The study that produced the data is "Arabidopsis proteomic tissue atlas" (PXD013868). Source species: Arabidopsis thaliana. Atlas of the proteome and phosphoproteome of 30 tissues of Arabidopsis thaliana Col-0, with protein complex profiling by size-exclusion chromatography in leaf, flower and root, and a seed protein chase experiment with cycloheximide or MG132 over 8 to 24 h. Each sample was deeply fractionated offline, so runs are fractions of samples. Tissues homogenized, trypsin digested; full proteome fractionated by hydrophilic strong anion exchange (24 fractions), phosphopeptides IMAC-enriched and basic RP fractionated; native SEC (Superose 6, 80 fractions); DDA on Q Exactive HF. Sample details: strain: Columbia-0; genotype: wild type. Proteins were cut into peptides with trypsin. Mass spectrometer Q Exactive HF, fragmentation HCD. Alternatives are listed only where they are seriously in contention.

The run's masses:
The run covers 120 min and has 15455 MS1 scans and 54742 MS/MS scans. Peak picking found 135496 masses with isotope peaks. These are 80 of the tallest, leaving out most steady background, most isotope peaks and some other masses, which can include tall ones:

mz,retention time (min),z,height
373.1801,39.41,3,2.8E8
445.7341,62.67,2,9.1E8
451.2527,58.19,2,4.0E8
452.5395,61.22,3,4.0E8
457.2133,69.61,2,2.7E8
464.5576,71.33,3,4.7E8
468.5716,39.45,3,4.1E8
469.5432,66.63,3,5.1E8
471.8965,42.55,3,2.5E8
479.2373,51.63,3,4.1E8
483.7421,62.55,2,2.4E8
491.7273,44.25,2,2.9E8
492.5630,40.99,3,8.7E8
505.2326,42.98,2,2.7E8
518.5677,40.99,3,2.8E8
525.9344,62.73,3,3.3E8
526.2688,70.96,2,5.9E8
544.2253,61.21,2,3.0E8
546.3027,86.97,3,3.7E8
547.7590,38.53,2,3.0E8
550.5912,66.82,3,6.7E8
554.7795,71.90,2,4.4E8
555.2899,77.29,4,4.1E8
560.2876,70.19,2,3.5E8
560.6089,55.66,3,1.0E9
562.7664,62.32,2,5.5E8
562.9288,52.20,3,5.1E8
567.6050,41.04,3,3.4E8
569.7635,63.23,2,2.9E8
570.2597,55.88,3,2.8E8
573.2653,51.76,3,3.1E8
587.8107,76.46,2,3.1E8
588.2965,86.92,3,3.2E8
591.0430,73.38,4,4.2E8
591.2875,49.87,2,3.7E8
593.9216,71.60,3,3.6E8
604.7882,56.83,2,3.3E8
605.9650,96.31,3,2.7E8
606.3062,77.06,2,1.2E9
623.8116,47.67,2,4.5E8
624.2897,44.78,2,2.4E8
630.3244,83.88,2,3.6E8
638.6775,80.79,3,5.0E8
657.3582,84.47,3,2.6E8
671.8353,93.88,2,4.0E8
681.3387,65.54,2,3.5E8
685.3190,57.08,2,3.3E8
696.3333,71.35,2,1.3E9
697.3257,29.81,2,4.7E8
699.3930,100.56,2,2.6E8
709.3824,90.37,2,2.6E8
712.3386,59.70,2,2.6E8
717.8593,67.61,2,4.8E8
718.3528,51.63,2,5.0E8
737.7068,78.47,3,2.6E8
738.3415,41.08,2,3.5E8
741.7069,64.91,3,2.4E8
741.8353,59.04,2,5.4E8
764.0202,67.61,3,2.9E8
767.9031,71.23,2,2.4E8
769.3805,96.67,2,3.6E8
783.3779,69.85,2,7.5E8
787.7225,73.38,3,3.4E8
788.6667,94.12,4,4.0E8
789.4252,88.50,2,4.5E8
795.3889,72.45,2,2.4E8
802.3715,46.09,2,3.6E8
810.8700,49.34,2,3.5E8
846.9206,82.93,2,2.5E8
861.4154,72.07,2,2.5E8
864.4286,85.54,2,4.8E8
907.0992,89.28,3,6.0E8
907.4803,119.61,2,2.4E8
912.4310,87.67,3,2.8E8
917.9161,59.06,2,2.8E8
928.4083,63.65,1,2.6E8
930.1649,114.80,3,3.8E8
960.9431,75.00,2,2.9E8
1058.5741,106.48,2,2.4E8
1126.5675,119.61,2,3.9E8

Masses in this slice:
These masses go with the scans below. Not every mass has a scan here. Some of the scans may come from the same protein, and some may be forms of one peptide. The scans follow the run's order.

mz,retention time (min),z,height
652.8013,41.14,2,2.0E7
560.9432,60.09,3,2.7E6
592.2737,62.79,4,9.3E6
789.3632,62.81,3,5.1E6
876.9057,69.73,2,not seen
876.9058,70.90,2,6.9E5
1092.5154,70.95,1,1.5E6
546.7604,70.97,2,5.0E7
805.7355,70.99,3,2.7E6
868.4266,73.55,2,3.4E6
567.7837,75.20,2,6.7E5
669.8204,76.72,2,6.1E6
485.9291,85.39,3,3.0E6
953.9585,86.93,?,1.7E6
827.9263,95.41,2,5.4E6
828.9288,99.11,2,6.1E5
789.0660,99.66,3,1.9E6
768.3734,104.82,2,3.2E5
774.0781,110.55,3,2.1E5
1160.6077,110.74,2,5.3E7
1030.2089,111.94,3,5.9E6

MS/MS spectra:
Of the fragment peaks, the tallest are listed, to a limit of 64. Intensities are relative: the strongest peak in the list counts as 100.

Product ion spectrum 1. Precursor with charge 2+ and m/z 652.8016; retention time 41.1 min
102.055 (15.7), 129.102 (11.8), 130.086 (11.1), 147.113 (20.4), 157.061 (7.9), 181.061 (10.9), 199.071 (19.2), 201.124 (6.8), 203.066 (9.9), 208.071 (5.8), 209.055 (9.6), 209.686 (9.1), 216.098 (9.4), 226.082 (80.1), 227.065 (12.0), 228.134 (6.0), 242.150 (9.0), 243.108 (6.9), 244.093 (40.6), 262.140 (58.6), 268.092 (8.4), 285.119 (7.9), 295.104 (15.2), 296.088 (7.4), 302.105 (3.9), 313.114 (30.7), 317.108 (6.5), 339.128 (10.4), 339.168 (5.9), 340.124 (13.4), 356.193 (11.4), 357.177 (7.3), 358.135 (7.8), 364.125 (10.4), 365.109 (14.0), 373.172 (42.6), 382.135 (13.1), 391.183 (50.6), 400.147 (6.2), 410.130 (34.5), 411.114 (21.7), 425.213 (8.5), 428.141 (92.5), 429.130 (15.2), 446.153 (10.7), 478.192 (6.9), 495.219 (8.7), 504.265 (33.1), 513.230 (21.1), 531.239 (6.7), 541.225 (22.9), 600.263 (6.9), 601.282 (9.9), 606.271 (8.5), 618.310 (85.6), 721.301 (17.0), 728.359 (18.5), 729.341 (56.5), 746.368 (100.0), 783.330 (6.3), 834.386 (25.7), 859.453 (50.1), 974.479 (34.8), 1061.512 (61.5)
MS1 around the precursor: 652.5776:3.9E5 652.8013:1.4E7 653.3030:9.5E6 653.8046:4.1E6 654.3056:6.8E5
Assignment: ENSDIQNIEDK [secure]
Ions assigned: 102.055 a1; 129.102 y1-H2O; 130.086 y1-NH3; 147.113 y1; 203.066 internal SD; 216.098 a2; 226.082 b2-H2O; 227.065 b2-NH3; 228.134 internal NI; 242.150 internal IQ; 243.108 internal QN; 244.093 b2; 262.140 y2; 313.114 b3-H2O; 317.108 internal NSD; 356.193 internal IQN; 357.177 internal DIQ; 373.172 y3-H2O; 391.183 y3; 428.141 b4-H2O; 446.153 b4; 504.265 y4; 541.225 b5-H2O; 601.282 y5-NH3; 618.310 y5; 728.359 y6-H2O; 729.341 y6-NH3; 746.368 y6; 783.330 b7-H2O; 859.453 y7; 974.479 y8; 1061.512 y9
Likely co-fragmented peptide: ENNIIDAGDSEK, 2+, precursor 652.80. Ions: 358.135 b3; 606.271 y6; 721.301 y7; 834.386 y8

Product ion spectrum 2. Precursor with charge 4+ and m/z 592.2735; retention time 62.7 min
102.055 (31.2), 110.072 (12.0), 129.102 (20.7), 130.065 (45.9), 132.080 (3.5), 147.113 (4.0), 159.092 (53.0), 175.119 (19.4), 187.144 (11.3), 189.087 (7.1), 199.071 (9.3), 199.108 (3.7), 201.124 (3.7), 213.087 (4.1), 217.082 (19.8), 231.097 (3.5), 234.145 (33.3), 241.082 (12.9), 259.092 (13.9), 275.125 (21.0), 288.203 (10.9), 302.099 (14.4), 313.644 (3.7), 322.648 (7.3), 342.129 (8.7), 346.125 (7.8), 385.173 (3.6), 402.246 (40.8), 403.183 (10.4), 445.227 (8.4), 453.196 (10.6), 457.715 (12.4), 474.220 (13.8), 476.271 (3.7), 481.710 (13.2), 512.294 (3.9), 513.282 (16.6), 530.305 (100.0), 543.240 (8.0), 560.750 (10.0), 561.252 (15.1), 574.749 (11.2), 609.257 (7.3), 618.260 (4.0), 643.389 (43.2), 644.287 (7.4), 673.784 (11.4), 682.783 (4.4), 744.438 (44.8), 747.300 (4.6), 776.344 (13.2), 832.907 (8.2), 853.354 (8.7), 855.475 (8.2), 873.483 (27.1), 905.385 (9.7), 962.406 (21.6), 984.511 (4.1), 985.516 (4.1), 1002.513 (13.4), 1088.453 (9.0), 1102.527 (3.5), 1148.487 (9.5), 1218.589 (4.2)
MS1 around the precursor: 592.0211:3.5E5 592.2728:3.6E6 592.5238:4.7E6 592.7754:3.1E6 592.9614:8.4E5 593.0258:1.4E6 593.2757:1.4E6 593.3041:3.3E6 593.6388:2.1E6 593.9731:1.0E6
Assignment: HHQASTNEGWSEEETLQNLR [secure]
Ions assigned: 102.055 imm. E; 110.072 imm. H; 159.092 imm. W; 175.119 y1; 189.087 internal ST; 199.071 internal SE-H2O; 213.087 internal ET-H2O; 217.082 internal SE; 231.097 internal ET; 241.082 internal EE-H2O; 259.092 internal EE; 275.125 b2; 288.203 y2; 322.648 b6-H2O++; 346.125 internal SEE; 385.173 b3-H2O; 402.246 y3; 403.183 b3; 453.196 b8++; 474.220 b4; 481.710 b9++; 512.294 y4-H2O; 513.282 y4-NH3; 530.305 y4; 543.240 b5-H2O; 561.252 b5; 574.749 b10++; 609.257 b11-H2O++; 618.260 b11++; 643.389 y5; 644.287 b6-H2O; 673.784 b12-H2O++; 682.783 b12++; 744.438 y6; 747.300 b13++; 776.344 b7; 853.354 b15-H2O++; 855.475 y7-H2O; 873.483 y7; 905.385 b8; 962.406 b9; 984.511 y8-H2O; 985.516 y8-H2O M+1; 1002.513 y8; 1148.487 b10; 1218.589 y10

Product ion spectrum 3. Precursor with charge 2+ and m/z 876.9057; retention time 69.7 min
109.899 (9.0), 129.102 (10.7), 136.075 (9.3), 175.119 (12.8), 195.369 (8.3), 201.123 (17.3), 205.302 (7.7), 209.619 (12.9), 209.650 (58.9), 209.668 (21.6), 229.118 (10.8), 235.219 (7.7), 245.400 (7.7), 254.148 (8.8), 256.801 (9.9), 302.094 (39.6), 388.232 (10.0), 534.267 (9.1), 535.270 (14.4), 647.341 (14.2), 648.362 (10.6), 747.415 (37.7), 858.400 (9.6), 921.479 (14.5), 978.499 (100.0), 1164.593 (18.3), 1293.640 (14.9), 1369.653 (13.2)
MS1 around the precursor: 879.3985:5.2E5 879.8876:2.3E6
Assignment: DENTESVGGEFTVNVR [probable]
Ions assigned: 175.119 y1; 388.232 y3; 921.479 y8; 978.499 y9; 1164.593 y11; 1293.640 y12

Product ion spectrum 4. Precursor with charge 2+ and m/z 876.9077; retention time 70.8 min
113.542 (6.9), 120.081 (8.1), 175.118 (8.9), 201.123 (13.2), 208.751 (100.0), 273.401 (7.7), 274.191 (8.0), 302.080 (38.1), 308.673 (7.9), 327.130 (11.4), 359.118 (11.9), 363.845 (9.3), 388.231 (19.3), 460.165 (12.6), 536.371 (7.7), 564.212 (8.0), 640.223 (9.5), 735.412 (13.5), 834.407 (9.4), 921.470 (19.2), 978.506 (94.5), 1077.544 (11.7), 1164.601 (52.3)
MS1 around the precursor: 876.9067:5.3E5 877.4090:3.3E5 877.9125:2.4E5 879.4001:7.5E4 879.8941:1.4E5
The same precursor as scan 3. Shared peaks include that scan's y1, y3, y8, y9 and y11.
Assignment: DENTESVGGEFTVNVR [secure]
Ions assigned: 120.081 imm. F; 175.118 y1; 201.123 internal TV; 274.191 y2; 359.118 b3; 388.231 y3; 460.165 b4; 735.412 y6; 921.470 y8; 978.506 y9; 1164.601 y11

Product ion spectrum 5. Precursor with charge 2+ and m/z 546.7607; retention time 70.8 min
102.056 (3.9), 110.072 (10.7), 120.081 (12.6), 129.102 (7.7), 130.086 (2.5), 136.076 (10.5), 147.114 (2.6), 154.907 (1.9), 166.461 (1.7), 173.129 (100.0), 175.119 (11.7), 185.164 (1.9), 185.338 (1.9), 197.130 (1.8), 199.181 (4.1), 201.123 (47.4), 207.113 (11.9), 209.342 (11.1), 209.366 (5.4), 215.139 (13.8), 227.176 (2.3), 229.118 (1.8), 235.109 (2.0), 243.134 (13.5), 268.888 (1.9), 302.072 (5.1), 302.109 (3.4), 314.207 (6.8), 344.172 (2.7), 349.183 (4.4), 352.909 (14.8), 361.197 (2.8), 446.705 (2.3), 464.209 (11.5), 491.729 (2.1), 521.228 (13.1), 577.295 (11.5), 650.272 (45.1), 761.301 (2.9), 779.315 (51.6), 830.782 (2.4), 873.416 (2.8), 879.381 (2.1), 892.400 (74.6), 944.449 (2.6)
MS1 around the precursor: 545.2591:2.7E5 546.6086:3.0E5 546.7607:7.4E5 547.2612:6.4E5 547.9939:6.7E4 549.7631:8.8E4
Assignment: SLLEEC[Carbamidomethyl]WR [secure]
Ions assigned: 102.056 imm. E; 173.129 a2; 175.119 y1; 199.181 internal LL-CO; 201.123 b2; 215.139 internal LE-CO; 227.176 internal LL; 243.134 internal LE; 314.207 b3; 344.172 y2-NH3; 361.197 y2; 446.705 y6++; 521.228 y3; 650.272 y4; 761.301 y5-H2O; 779.315 y5; 892.400 y6

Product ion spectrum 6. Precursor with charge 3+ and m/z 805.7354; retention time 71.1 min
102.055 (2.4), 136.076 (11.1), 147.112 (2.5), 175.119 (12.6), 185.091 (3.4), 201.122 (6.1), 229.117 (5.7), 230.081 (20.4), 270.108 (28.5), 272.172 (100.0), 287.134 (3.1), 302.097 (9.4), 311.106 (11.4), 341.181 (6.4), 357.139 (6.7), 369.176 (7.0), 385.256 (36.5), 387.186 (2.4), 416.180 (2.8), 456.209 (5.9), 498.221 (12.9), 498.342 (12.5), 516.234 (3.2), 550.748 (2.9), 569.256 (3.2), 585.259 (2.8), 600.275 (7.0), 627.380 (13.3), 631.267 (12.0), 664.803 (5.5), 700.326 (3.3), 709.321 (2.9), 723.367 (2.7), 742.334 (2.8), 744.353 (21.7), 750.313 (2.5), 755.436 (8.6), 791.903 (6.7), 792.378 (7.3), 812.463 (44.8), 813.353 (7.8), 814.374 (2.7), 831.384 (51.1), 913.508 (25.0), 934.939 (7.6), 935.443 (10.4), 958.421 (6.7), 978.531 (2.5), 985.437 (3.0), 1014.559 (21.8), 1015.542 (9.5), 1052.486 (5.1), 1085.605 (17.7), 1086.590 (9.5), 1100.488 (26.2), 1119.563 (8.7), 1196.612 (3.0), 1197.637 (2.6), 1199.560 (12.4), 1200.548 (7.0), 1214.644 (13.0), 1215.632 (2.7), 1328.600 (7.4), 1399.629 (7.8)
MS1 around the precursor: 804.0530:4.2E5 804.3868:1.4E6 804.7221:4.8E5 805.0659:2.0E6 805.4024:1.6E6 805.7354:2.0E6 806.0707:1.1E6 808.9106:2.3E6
Assignment: ERTEDISPGDVEATTGQEIIPR as its M+2 isotope [secure]
Ions assigned: 102.055 a1; 175.119 y1; 185.091 internal SP; 201.122 internal IS; 229.117 internal DI; 270.108 internal PGD; 272.172 y2; 287.134 internal TGQ; 357.139 internal SPGD; 369.176 internal PGDV; 385.256 y3; 416.180 internal TGQE; 456.209 b8-NH3++; 498.221 b4-H2O; 498.342 y4; 516.234 b4; 550.748 b10++; 569.256 internal PGDVEA; 600.275 b11++; 627.380 y5; 631.267 b5; 664.803 b12++; 700.326 b13++; 742.334 b14-NH3++; 744.353 b6; 755.436 y6; 791.903 y15++; 792.378 b15-H2O++; 812.463 y7; 831.384 b7; 913.508 y8; 958.421 b18++; 1014.559 y9; 1085.605 y10; 1100.488 b10; 1196.612 y11-H2O; 1199.560 b11; 1214.644 y11; 1328.600 b12; 1399.629 b13

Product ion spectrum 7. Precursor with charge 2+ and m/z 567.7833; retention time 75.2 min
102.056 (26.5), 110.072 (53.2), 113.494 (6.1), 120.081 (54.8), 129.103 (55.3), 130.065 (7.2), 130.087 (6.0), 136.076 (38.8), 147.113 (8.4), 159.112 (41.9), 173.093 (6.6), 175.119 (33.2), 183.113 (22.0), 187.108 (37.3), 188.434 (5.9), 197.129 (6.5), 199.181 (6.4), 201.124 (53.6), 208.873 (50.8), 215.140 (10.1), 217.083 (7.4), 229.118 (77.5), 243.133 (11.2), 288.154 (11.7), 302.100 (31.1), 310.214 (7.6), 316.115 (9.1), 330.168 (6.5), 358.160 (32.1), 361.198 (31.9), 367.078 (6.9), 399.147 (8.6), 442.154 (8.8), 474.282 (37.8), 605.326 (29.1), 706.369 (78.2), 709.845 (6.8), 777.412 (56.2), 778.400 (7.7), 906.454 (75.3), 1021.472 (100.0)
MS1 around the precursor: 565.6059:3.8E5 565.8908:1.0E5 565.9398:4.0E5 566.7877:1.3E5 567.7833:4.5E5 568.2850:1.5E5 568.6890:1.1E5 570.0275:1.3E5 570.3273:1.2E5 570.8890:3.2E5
Assignment: IDEATMIWR [secure]
Ions assigned: 102.056 imm. E; 173.093 internal AT; 175.119 y1; 201.124 a2; 229.118 b2; 316.115 internal DEA; 330.168 a3; 358.160 b3; 361.198 y2; 474.282 y3; 605.326 y4; 706.369 y5; 777.412 y6; 906.454 y7; 1021.472 y8

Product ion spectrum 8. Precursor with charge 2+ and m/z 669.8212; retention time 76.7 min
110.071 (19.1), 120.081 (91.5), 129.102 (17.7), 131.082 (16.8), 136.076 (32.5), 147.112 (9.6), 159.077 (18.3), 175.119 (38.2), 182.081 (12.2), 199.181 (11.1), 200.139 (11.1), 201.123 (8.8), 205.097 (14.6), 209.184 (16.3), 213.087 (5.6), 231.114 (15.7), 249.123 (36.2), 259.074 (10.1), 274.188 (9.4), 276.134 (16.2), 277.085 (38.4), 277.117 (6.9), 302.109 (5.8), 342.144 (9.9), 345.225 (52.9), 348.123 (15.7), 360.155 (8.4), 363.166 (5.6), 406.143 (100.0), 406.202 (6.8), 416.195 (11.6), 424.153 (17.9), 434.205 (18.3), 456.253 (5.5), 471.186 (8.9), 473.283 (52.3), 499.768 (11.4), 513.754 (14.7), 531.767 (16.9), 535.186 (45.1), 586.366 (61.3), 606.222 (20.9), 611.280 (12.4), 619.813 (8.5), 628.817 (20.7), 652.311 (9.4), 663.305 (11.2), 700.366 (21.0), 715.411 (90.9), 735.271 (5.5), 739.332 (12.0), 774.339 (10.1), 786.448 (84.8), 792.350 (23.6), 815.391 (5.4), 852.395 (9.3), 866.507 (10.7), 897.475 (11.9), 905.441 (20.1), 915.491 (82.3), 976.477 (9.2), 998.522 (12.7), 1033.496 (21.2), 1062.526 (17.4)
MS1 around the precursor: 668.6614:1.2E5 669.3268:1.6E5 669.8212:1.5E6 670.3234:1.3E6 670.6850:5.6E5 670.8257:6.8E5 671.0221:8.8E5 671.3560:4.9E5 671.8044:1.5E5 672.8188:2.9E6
Assignment: EFM[Oxidation]EAEIQGIR [secure]
Ions assigned: 120.081 imm. F; 175.119 y1; 249.123 a2; 259.074 internal M[Oxidation]E-H2O; 277.085 internal M[Oxidation]E; 277.117 b2; 345.225 y3; 348.123 internal M[Oxidation]EA; 360.155 b3-CH4SO; 406.143 b3-H2O; 424.153 b3; 456.253 y4-NH3; 473.283 y4; 499.768 y9-CH4SO++; 531.767 y9++; 535.186 b4-H2O; 586.366 y5; 606.222 b5-H2O; 715.411 y6; 735.271 b6-H2O; 786.448 y7; 897.475 y8-H2O; 915.491 y8; 998.522 y9-CH4SO; 1062.526 y9

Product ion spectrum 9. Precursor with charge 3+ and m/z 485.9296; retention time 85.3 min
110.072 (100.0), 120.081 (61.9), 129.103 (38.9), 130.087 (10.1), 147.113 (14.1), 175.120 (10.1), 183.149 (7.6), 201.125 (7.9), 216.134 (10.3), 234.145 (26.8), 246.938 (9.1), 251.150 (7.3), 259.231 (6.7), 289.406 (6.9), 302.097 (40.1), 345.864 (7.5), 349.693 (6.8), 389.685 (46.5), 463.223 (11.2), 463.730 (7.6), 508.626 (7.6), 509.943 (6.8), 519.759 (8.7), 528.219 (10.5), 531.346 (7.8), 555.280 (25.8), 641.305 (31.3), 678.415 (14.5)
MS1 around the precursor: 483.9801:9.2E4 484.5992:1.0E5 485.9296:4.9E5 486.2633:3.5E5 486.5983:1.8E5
Assignment: HENFLHFLALSK [secure]
Ions assigned: 110.072 imm. H; 120.081 imm. F; 129.103 y1-H2O; 130.087 y1-NH3; 147.113 y1; 201.125 y4-NH3++; 216.134 y2-H2O; 234.145 y2; 251.150 internal LH; 389.685 b6++; 463.223 b7++; 519.759 b8++; 528.219 b4; 531.346 y5; 555.280 b9++; 641.305 b5; 678.415 y6

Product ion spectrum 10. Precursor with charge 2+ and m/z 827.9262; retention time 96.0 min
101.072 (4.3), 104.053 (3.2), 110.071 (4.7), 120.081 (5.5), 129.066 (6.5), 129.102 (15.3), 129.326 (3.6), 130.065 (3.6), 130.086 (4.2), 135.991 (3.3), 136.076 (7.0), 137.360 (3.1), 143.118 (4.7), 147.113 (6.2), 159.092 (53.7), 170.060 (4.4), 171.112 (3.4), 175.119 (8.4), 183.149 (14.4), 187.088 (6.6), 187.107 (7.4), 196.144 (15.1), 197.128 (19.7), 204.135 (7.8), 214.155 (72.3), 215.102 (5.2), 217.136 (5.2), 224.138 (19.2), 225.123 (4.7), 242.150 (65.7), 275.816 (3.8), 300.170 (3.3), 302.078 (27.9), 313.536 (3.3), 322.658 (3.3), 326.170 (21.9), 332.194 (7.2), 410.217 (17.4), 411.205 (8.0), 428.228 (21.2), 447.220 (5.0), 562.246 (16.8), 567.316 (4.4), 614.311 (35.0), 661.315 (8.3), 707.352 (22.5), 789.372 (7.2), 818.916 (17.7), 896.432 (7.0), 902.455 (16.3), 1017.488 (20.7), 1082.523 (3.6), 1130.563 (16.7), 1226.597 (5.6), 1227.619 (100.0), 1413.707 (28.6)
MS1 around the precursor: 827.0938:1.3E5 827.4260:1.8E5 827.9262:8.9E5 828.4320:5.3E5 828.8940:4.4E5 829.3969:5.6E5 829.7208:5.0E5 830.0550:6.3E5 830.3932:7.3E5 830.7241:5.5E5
Assignment: QIWPLDLQVDDQGK [secure]
Ions assigned: 101.072 a1; 129.102 y1-H2O; 130.086 y1-NH3; 147.113 y1; 159.092 imm. W; 187.107 y2-NH3; 204.135 y2; 214.155 a2; 215.102 internal VD; 224.138 b2-H2O; 225.123 b2-NH3; 242.150 b2; 300.170 internal IW; 326.170 internal PLD; 332.194 y3; 410.217 b3-H2O; 411.205 b3-NH3; 428.228 b3; 447.220 y4; 562.246 y5; 567.316 internal PLDLQ; 614.311 y11++; 661.315 y6; 707.352 y12++; 789.372 y7; 818.916 precursor-H2O++; 902.455 y8; 1017.488 y9; 1130.563 y10; 1227.619 y11; 1413.707 y12

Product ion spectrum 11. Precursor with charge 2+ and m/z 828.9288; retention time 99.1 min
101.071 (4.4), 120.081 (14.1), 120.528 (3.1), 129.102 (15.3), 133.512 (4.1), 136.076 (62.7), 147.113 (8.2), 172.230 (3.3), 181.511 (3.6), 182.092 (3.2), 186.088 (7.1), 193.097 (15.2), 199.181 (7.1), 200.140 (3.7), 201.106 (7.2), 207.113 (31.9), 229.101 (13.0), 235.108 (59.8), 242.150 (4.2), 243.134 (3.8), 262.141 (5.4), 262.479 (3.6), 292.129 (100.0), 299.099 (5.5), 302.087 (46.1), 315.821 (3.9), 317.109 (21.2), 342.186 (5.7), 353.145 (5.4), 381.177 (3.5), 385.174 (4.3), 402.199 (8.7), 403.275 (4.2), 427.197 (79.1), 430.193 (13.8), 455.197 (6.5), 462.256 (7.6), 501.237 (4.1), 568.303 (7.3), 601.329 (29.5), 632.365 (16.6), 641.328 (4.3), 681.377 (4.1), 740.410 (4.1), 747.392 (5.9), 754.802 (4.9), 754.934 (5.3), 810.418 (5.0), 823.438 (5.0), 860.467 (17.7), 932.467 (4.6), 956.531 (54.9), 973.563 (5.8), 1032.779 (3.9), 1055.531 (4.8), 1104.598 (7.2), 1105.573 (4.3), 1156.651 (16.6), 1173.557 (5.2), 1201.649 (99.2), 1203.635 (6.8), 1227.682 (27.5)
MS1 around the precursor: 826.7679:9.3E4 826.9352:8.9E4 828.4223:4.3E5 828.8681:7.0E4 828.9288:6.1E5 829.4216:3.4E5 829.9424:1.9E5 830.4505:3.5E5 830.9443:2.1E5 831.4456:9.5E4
Assignment: YAGYPMLLDAVTVDK as its M+1 isotope [probable]
Ions assigned: 129.102 y1-H2O; 136.076 imm. Y; 147.113 y1; 201.106 internal PM-CO; 207.113 a2; 229.101 internal PM; 235.108 b2; 262.141 y2; 292.129 b3; 342.186 internal PML; 427.197 a4; 455.197 b4; 462.256 y4; 601.329 y11++; 632.365 y6; 747.392 y7; 860.467 y8; 956.531 y9-NH3; 973.563 y9; 1104.598 y10; 1201.649 y11

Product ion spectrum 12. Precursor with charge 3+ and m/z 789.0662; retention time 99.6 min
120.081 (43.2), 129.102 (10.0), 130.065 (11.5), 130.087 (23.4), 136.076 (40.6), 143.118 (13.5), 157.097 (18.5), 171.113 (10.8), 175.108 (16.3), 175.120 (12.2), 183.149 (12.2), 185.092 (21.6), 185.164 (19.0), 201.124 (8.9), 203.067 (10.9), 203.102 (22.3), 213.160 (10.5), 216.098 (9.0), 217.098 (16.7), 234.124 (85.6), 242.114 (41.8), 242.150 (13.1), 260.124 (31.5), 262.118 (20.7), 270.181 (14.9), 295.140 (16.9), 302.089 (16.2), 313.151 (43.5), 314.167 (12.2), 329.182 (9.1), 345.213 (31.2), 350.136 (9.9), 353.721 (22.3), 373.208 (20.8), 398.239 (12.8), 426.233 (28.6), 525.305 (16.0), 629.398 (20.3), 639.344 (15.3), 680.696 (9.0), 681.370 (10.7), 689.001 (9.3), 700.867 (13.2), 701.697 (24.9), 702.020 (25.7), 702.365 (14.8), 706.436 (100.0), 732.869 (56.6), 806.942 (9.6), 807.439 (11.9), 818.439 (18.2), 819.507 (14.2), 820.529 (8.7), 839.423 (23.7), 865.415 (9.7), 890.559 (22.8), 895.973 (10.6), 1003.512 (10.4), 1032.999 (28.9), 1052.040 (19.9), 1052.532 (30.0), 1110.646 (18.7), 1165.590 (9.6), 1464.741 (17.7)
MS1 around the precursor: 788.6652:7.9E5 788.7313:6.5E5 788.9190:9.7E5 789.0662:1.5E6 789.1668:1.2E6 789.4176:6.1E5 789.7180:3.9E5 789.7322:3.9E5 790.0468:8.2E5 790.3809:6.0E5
Assignment: NFPSQIVNPGESYLHVM[Oxidation]LFR as its M+1 isotope [probable]
Ions assigned: 120.081 imm. F; 136.076 imm. Y; 175.120 y1; 234.124 a2; 262.118 b2; 295.140 internal PSQ-H2O; 313.151 internal PSQ; 329.182 internal SQI; 426.233 internal PSQI; 525.305 internal PSQIV; 639.344 internal PSQIVN; 681.370 y5; 700.867 y12-CH4SO++; 701.697 y18+++; 732.869 y12++; 818.439 y6; 839.423 y14++; 895.973 y15++; 1003.512 y17++; 1052.040 y18++; 1464.741 y12

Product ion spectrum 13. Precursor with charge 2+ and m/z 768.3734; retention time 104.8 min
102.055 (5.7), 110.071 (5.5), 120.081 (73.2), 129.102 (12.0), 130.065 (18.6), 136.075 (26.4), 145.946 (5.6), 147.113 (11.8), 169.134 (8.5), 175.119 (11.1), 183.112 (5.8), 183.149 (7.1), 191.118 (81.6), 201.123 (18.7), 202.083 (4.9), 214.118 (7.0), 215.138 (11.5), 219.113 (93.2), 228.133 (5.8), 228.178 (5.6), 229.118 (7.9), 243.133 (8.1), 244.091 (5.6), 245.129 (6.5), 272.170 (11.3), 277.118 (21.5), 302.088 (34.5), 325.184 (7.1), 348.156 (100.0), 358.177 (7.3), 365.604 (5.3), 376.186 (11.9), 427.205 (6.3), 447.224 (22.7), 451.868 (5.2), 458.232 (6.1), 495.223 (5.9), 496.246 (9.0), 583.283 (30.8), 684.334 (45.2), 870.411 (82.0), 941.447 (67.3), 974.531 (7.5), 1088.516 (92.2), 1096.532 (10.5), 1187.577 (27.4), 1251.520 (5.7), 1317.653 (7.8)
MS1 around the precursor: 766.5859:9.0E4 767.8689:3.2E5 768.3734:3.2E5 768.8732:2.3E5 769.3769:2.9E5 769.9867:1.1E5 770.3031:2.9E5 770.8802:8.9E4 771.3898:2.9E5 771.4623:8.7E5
Assignment: AFEVFAWTSSSFR as its M+1 isotope [secure]
Ions assigned: 102.055 imm. E; 120.081 imm. F; 175.119 y1; 191.118 a2; 201.123 internal EV-CO; 219.113 b2; 229.118 internal EV; 277.118 internal FE; 348.156 b3; 358.177 internal FEV-H2O; 376.186 internal FEV; 447.224 b4; 583.283 y5; 684.334 y6; 870.411 y7; 941.447 y8; 1088.516 y9; 1187.577 y10

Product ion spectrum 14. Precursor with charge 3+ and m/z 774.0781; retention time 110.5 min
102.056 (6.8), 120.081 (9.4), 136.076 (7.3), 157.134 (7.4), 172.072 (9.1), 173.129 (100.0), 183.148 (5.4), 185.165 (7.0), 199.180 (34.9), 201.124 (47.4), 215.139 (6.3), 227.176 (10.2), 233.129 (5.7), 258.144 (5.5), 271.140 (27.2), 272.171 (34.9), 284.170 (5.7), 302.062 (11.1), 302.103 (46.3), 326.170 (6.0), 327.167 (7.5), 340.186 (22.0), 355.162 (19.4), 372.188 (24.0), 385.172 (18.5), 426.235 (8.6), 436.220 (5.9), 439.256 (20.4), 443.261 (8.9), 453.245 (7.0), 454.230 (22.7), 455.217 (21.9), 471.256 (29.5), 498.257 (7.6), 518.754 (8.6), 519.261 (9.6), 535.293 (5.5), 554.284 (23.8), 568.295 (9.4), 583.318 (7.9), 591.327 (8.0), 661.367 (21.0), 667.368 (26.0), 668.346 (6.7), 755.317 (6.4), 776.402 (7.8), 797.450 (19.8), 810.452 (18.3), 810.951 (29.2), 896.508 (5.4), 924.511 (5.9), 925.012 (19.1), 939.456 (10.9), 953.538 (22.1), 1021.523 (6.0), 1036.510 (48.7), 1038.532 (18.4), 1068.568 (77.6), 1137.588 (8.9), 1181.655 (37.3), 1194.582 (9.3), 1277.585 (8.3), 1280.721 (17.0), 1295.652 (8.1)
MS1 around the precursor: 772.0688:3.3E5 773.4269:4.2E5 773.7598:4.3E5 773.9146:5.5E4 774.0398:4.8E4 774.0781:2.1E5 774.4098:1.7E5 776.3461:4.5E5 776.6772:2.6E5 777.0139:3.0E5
Assignment: LIPTGEITSITGTPYDFLEPR [probable]
Ions assigned: 102.056 imm. E; 120.081 imm. F; 136.076 imm. Y; 199.180 a2; 227.176 b2; 272.171 y2; 340.186 internal LEP; 385.172 internal PTGE; 498.257 internal PTGEI; 518.754 y8++; 661.367 y5; 776.402 y6; 939.456 y7; 1036.510 y8; 1194.582 y10

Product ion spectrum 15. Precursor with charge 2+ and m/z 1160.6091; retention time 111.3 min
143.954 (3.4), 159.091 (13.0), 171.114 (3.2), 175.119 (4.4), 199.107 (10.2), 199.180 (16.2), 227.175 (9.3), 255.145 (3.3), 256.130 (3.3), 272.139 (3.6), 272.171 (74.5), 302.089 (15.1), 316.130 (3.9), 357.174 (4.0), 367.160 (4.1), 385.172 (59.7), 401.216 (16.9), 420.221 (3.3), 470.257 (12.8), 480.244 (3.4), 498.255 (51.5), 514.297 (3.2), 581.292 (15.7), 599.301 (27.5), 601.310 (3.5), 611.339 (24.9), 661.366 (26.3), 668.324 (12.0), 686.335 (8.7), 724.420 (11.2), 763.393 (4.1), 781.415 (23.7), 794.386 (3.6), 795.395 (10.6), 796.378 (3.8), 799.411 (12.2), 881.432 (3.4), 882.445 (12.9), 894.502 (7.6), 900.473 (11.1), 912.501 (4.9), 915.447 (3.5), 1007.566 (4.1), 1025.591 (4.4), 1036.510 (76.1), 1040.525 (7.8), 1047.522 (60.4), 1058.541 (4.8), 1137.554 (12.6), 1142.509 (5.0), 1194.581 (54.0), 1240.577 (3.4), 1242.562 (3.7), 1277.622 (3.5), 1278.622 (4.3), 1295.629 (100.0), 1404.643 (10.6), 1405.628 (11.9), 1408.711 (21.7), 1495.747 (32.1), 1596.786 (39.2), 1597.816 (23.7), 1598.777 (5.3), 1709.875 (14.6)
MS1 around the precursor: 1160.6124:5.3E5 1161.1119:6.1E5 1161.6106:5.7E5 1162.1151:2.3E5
Same neutral mass as scan 14, in a different charge state. The peaks in common include that scan's b2, y2, y5, y8 and y10.
Assignment: LIPTGEITSITGTPYDFLEPR [secure]
Ions assigned: 171.114 internal PT-CO; 175.119 y1; 199.107 internal PT; 199.180 a2; 227.175 b2; 255.145 y2-NH3; 256.130 internal PTG; 272.171 y2; 357.174 internal TGTP; 385.172 internal PTGE; 401.216 y3; 498.255 internal PTGEI; 514.297 y4; 599.301 internal PTGEIT; 611.339 b6; 661.366 y5; 724.420 b7; 894.502 b9-H2O; 912.501 b9; 1007.566 b10-H2O; 1025.591 b10; 1036.510 y8; 1047.522 y19++; 1137.554 y9; 1194.581 y10; 1277.622 y11-H2O; 1278.622 y11-H2O M+1; 1295.629 y11; 1408.711 y12; 1495.747 y13; 1596.786 y14; 1709.875 y15

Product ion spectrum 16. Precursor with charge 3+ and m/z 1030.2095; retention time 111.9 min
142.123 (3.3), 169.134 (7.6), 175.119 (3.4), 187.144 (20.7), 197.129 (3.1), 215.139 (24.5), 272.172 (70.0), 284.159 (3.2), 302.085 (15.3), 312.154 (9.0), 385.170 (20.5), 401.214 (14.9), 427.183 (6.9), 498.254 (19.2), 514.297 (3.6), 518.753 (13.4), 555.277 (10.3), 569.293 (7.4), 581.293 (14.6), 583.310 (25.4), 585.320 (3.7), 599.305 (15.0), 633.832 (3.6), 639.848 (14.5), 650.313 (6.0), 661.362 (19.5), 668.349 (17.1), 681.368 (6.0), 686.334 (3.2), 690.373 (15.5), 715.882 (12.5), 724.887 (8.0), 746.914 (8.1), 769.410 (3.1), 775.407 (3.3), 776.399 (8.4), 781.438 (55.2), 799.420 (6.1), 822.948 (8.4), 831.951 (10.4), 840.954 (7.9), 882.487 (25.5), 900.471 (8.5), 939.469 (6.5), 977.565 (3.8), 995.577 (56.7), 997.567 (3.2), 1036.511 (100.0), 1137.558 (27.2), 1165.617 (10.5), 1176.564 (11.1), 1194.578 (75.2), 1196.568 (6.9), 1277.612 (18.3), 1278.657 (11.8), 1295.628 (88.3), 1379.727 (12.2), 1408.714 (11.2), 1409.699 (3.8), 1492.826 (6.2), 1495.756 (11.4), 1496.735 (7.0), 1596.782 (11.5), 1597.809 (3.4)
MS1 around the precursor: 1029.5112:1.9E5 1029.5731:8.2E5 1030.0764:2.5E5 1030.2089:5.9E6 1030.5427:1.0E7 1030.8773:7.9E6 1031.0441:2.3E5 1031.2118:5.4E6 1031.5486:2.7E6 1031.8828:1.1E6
Relative to scan 14, this peptide measures about 768.39 Da heavier. Recurring here: that scan's y2, y5, y6, y8, y8++ and y10. Shifted by that mass: that scan's b2 to 995.577 (b9 here).
Assignment: ITPVDDKLIPTGEITSITGTPYDFLEPR [secure]
Ions assigned: 175.119 y1; 187.144 a2; 197.129 b2-H2O; 215.139 b2; 272.172 y2; 312.154 internal PVD; 385.170 internal PTGE; 401.214 y3; 427.183 internal PVDD; 498.254 internal PTGEI; 514.297 y4; 518.753 y8++; 555.277 internal PVDDK; 599.305 internal PTGEIT; 661.362 y5; 681.368 b13-H2O++; 690.373 b13++; 746.914 b14++; 769.410 b7; 776.399 y6; 831.951 b16-H2O++; 840.954 b16++; 882.487 b8; 977.565 b9-H2O; 995.577 b9; 1036.511 y8; 1137.558 y9; 1176.564 y10-H2O; 1194.578 y10; 1277.612 y11-H2O; 1295.628 y11; 1379.727 b13; 1408.714 y12; 1492.826 b14; 1495.756 y13; 1596.782 y14

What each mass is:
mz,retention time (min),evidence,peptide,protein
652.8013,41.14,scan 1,ENSDIQNIEDK,NUP133
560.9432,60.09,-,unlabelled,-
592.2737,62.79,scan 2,HHQASTNEGWSEEETLQNLR,NUP133
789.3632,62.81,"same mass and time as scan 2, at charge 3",HHQASTNEGWSEEETLQNLR,NUP133
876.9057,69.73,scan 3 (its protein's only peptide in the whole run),DENTESVGGEFTVNVR,GRV2 (rests on one peptide)
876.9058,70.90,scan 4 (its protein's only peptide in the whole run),DENTESVGGEFTVNVR,GRV2 (rests on one peptide)
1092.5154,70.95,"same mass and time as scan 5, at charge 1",SLLEEC[Carbamidomethyl]WR,NUP133
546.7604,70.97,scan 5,SLLEEC[Carbamidomethyl]WR,NUP133
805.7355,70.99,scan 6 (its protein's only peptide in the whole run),ERTEDISPGDVEATTGQEIIPR as its M+2 isotope,GRV2 (rests on one peptide)
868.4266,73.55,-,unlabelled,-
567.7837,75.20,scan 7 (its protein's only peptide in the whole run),IDEATMIWR,At3g09060 (rests on one peptide)
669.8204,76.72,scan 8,EFM[Oxidation]EAEIQGIR,NUP133
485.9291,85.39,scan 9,HENFLHFLALSK,NUP133
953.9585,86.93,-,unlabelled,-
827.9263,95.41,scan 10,QIWPLDLQVDDQGK,NUP133
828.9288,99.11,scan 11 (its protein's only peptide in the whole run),YAGYPMLLDAVTVDK as its M+1 isotope,GRV2 (rests on one peptide)
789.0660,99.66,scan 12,NFPSQIVNPGESYLHVM[Oxidation]LFR as its M+1 isotope,T23J7.130
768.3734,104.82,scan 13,AFEVFAWTSSSFR as its M+1 isotope,NUP133
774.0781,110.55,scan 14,LIPTGEITSITGTPYDFLEPR,T23J7.130
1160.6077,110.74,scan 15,LIPTGEITSITGTPYDFLEPR,T23J7.130
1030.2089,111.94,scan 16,ITPVDDKLIPTGEITSITGTPYDFLEPR,T23J7.130

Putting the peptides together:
- Scans 1, 2, 5, 8, 9, 10 and 13: 7 peptides of Nuclear pore complex protein NUP133 (NUP133, F4IGA5). These scans cover residues 356-369, 557-567, 663-674, 917-927, 1148-1160, 1165-1172 and 1183-1202 of its 1285 residues.
- Scans 3, 4, 6 and 11: 3 peptides of DnaJ homolog subfamily C GRV2 (GRV2, F4IVL6). These scans cover residues 78-93, 945-966 and 1614-1628 of its 2554 residues.
- Scans 12, 14, 15 and 16: 3 peptides of Aldose 1-epimerase (T23J7.130, Q9STT3). These scans cover residues 217-244 and 335-354 of its 358 residues.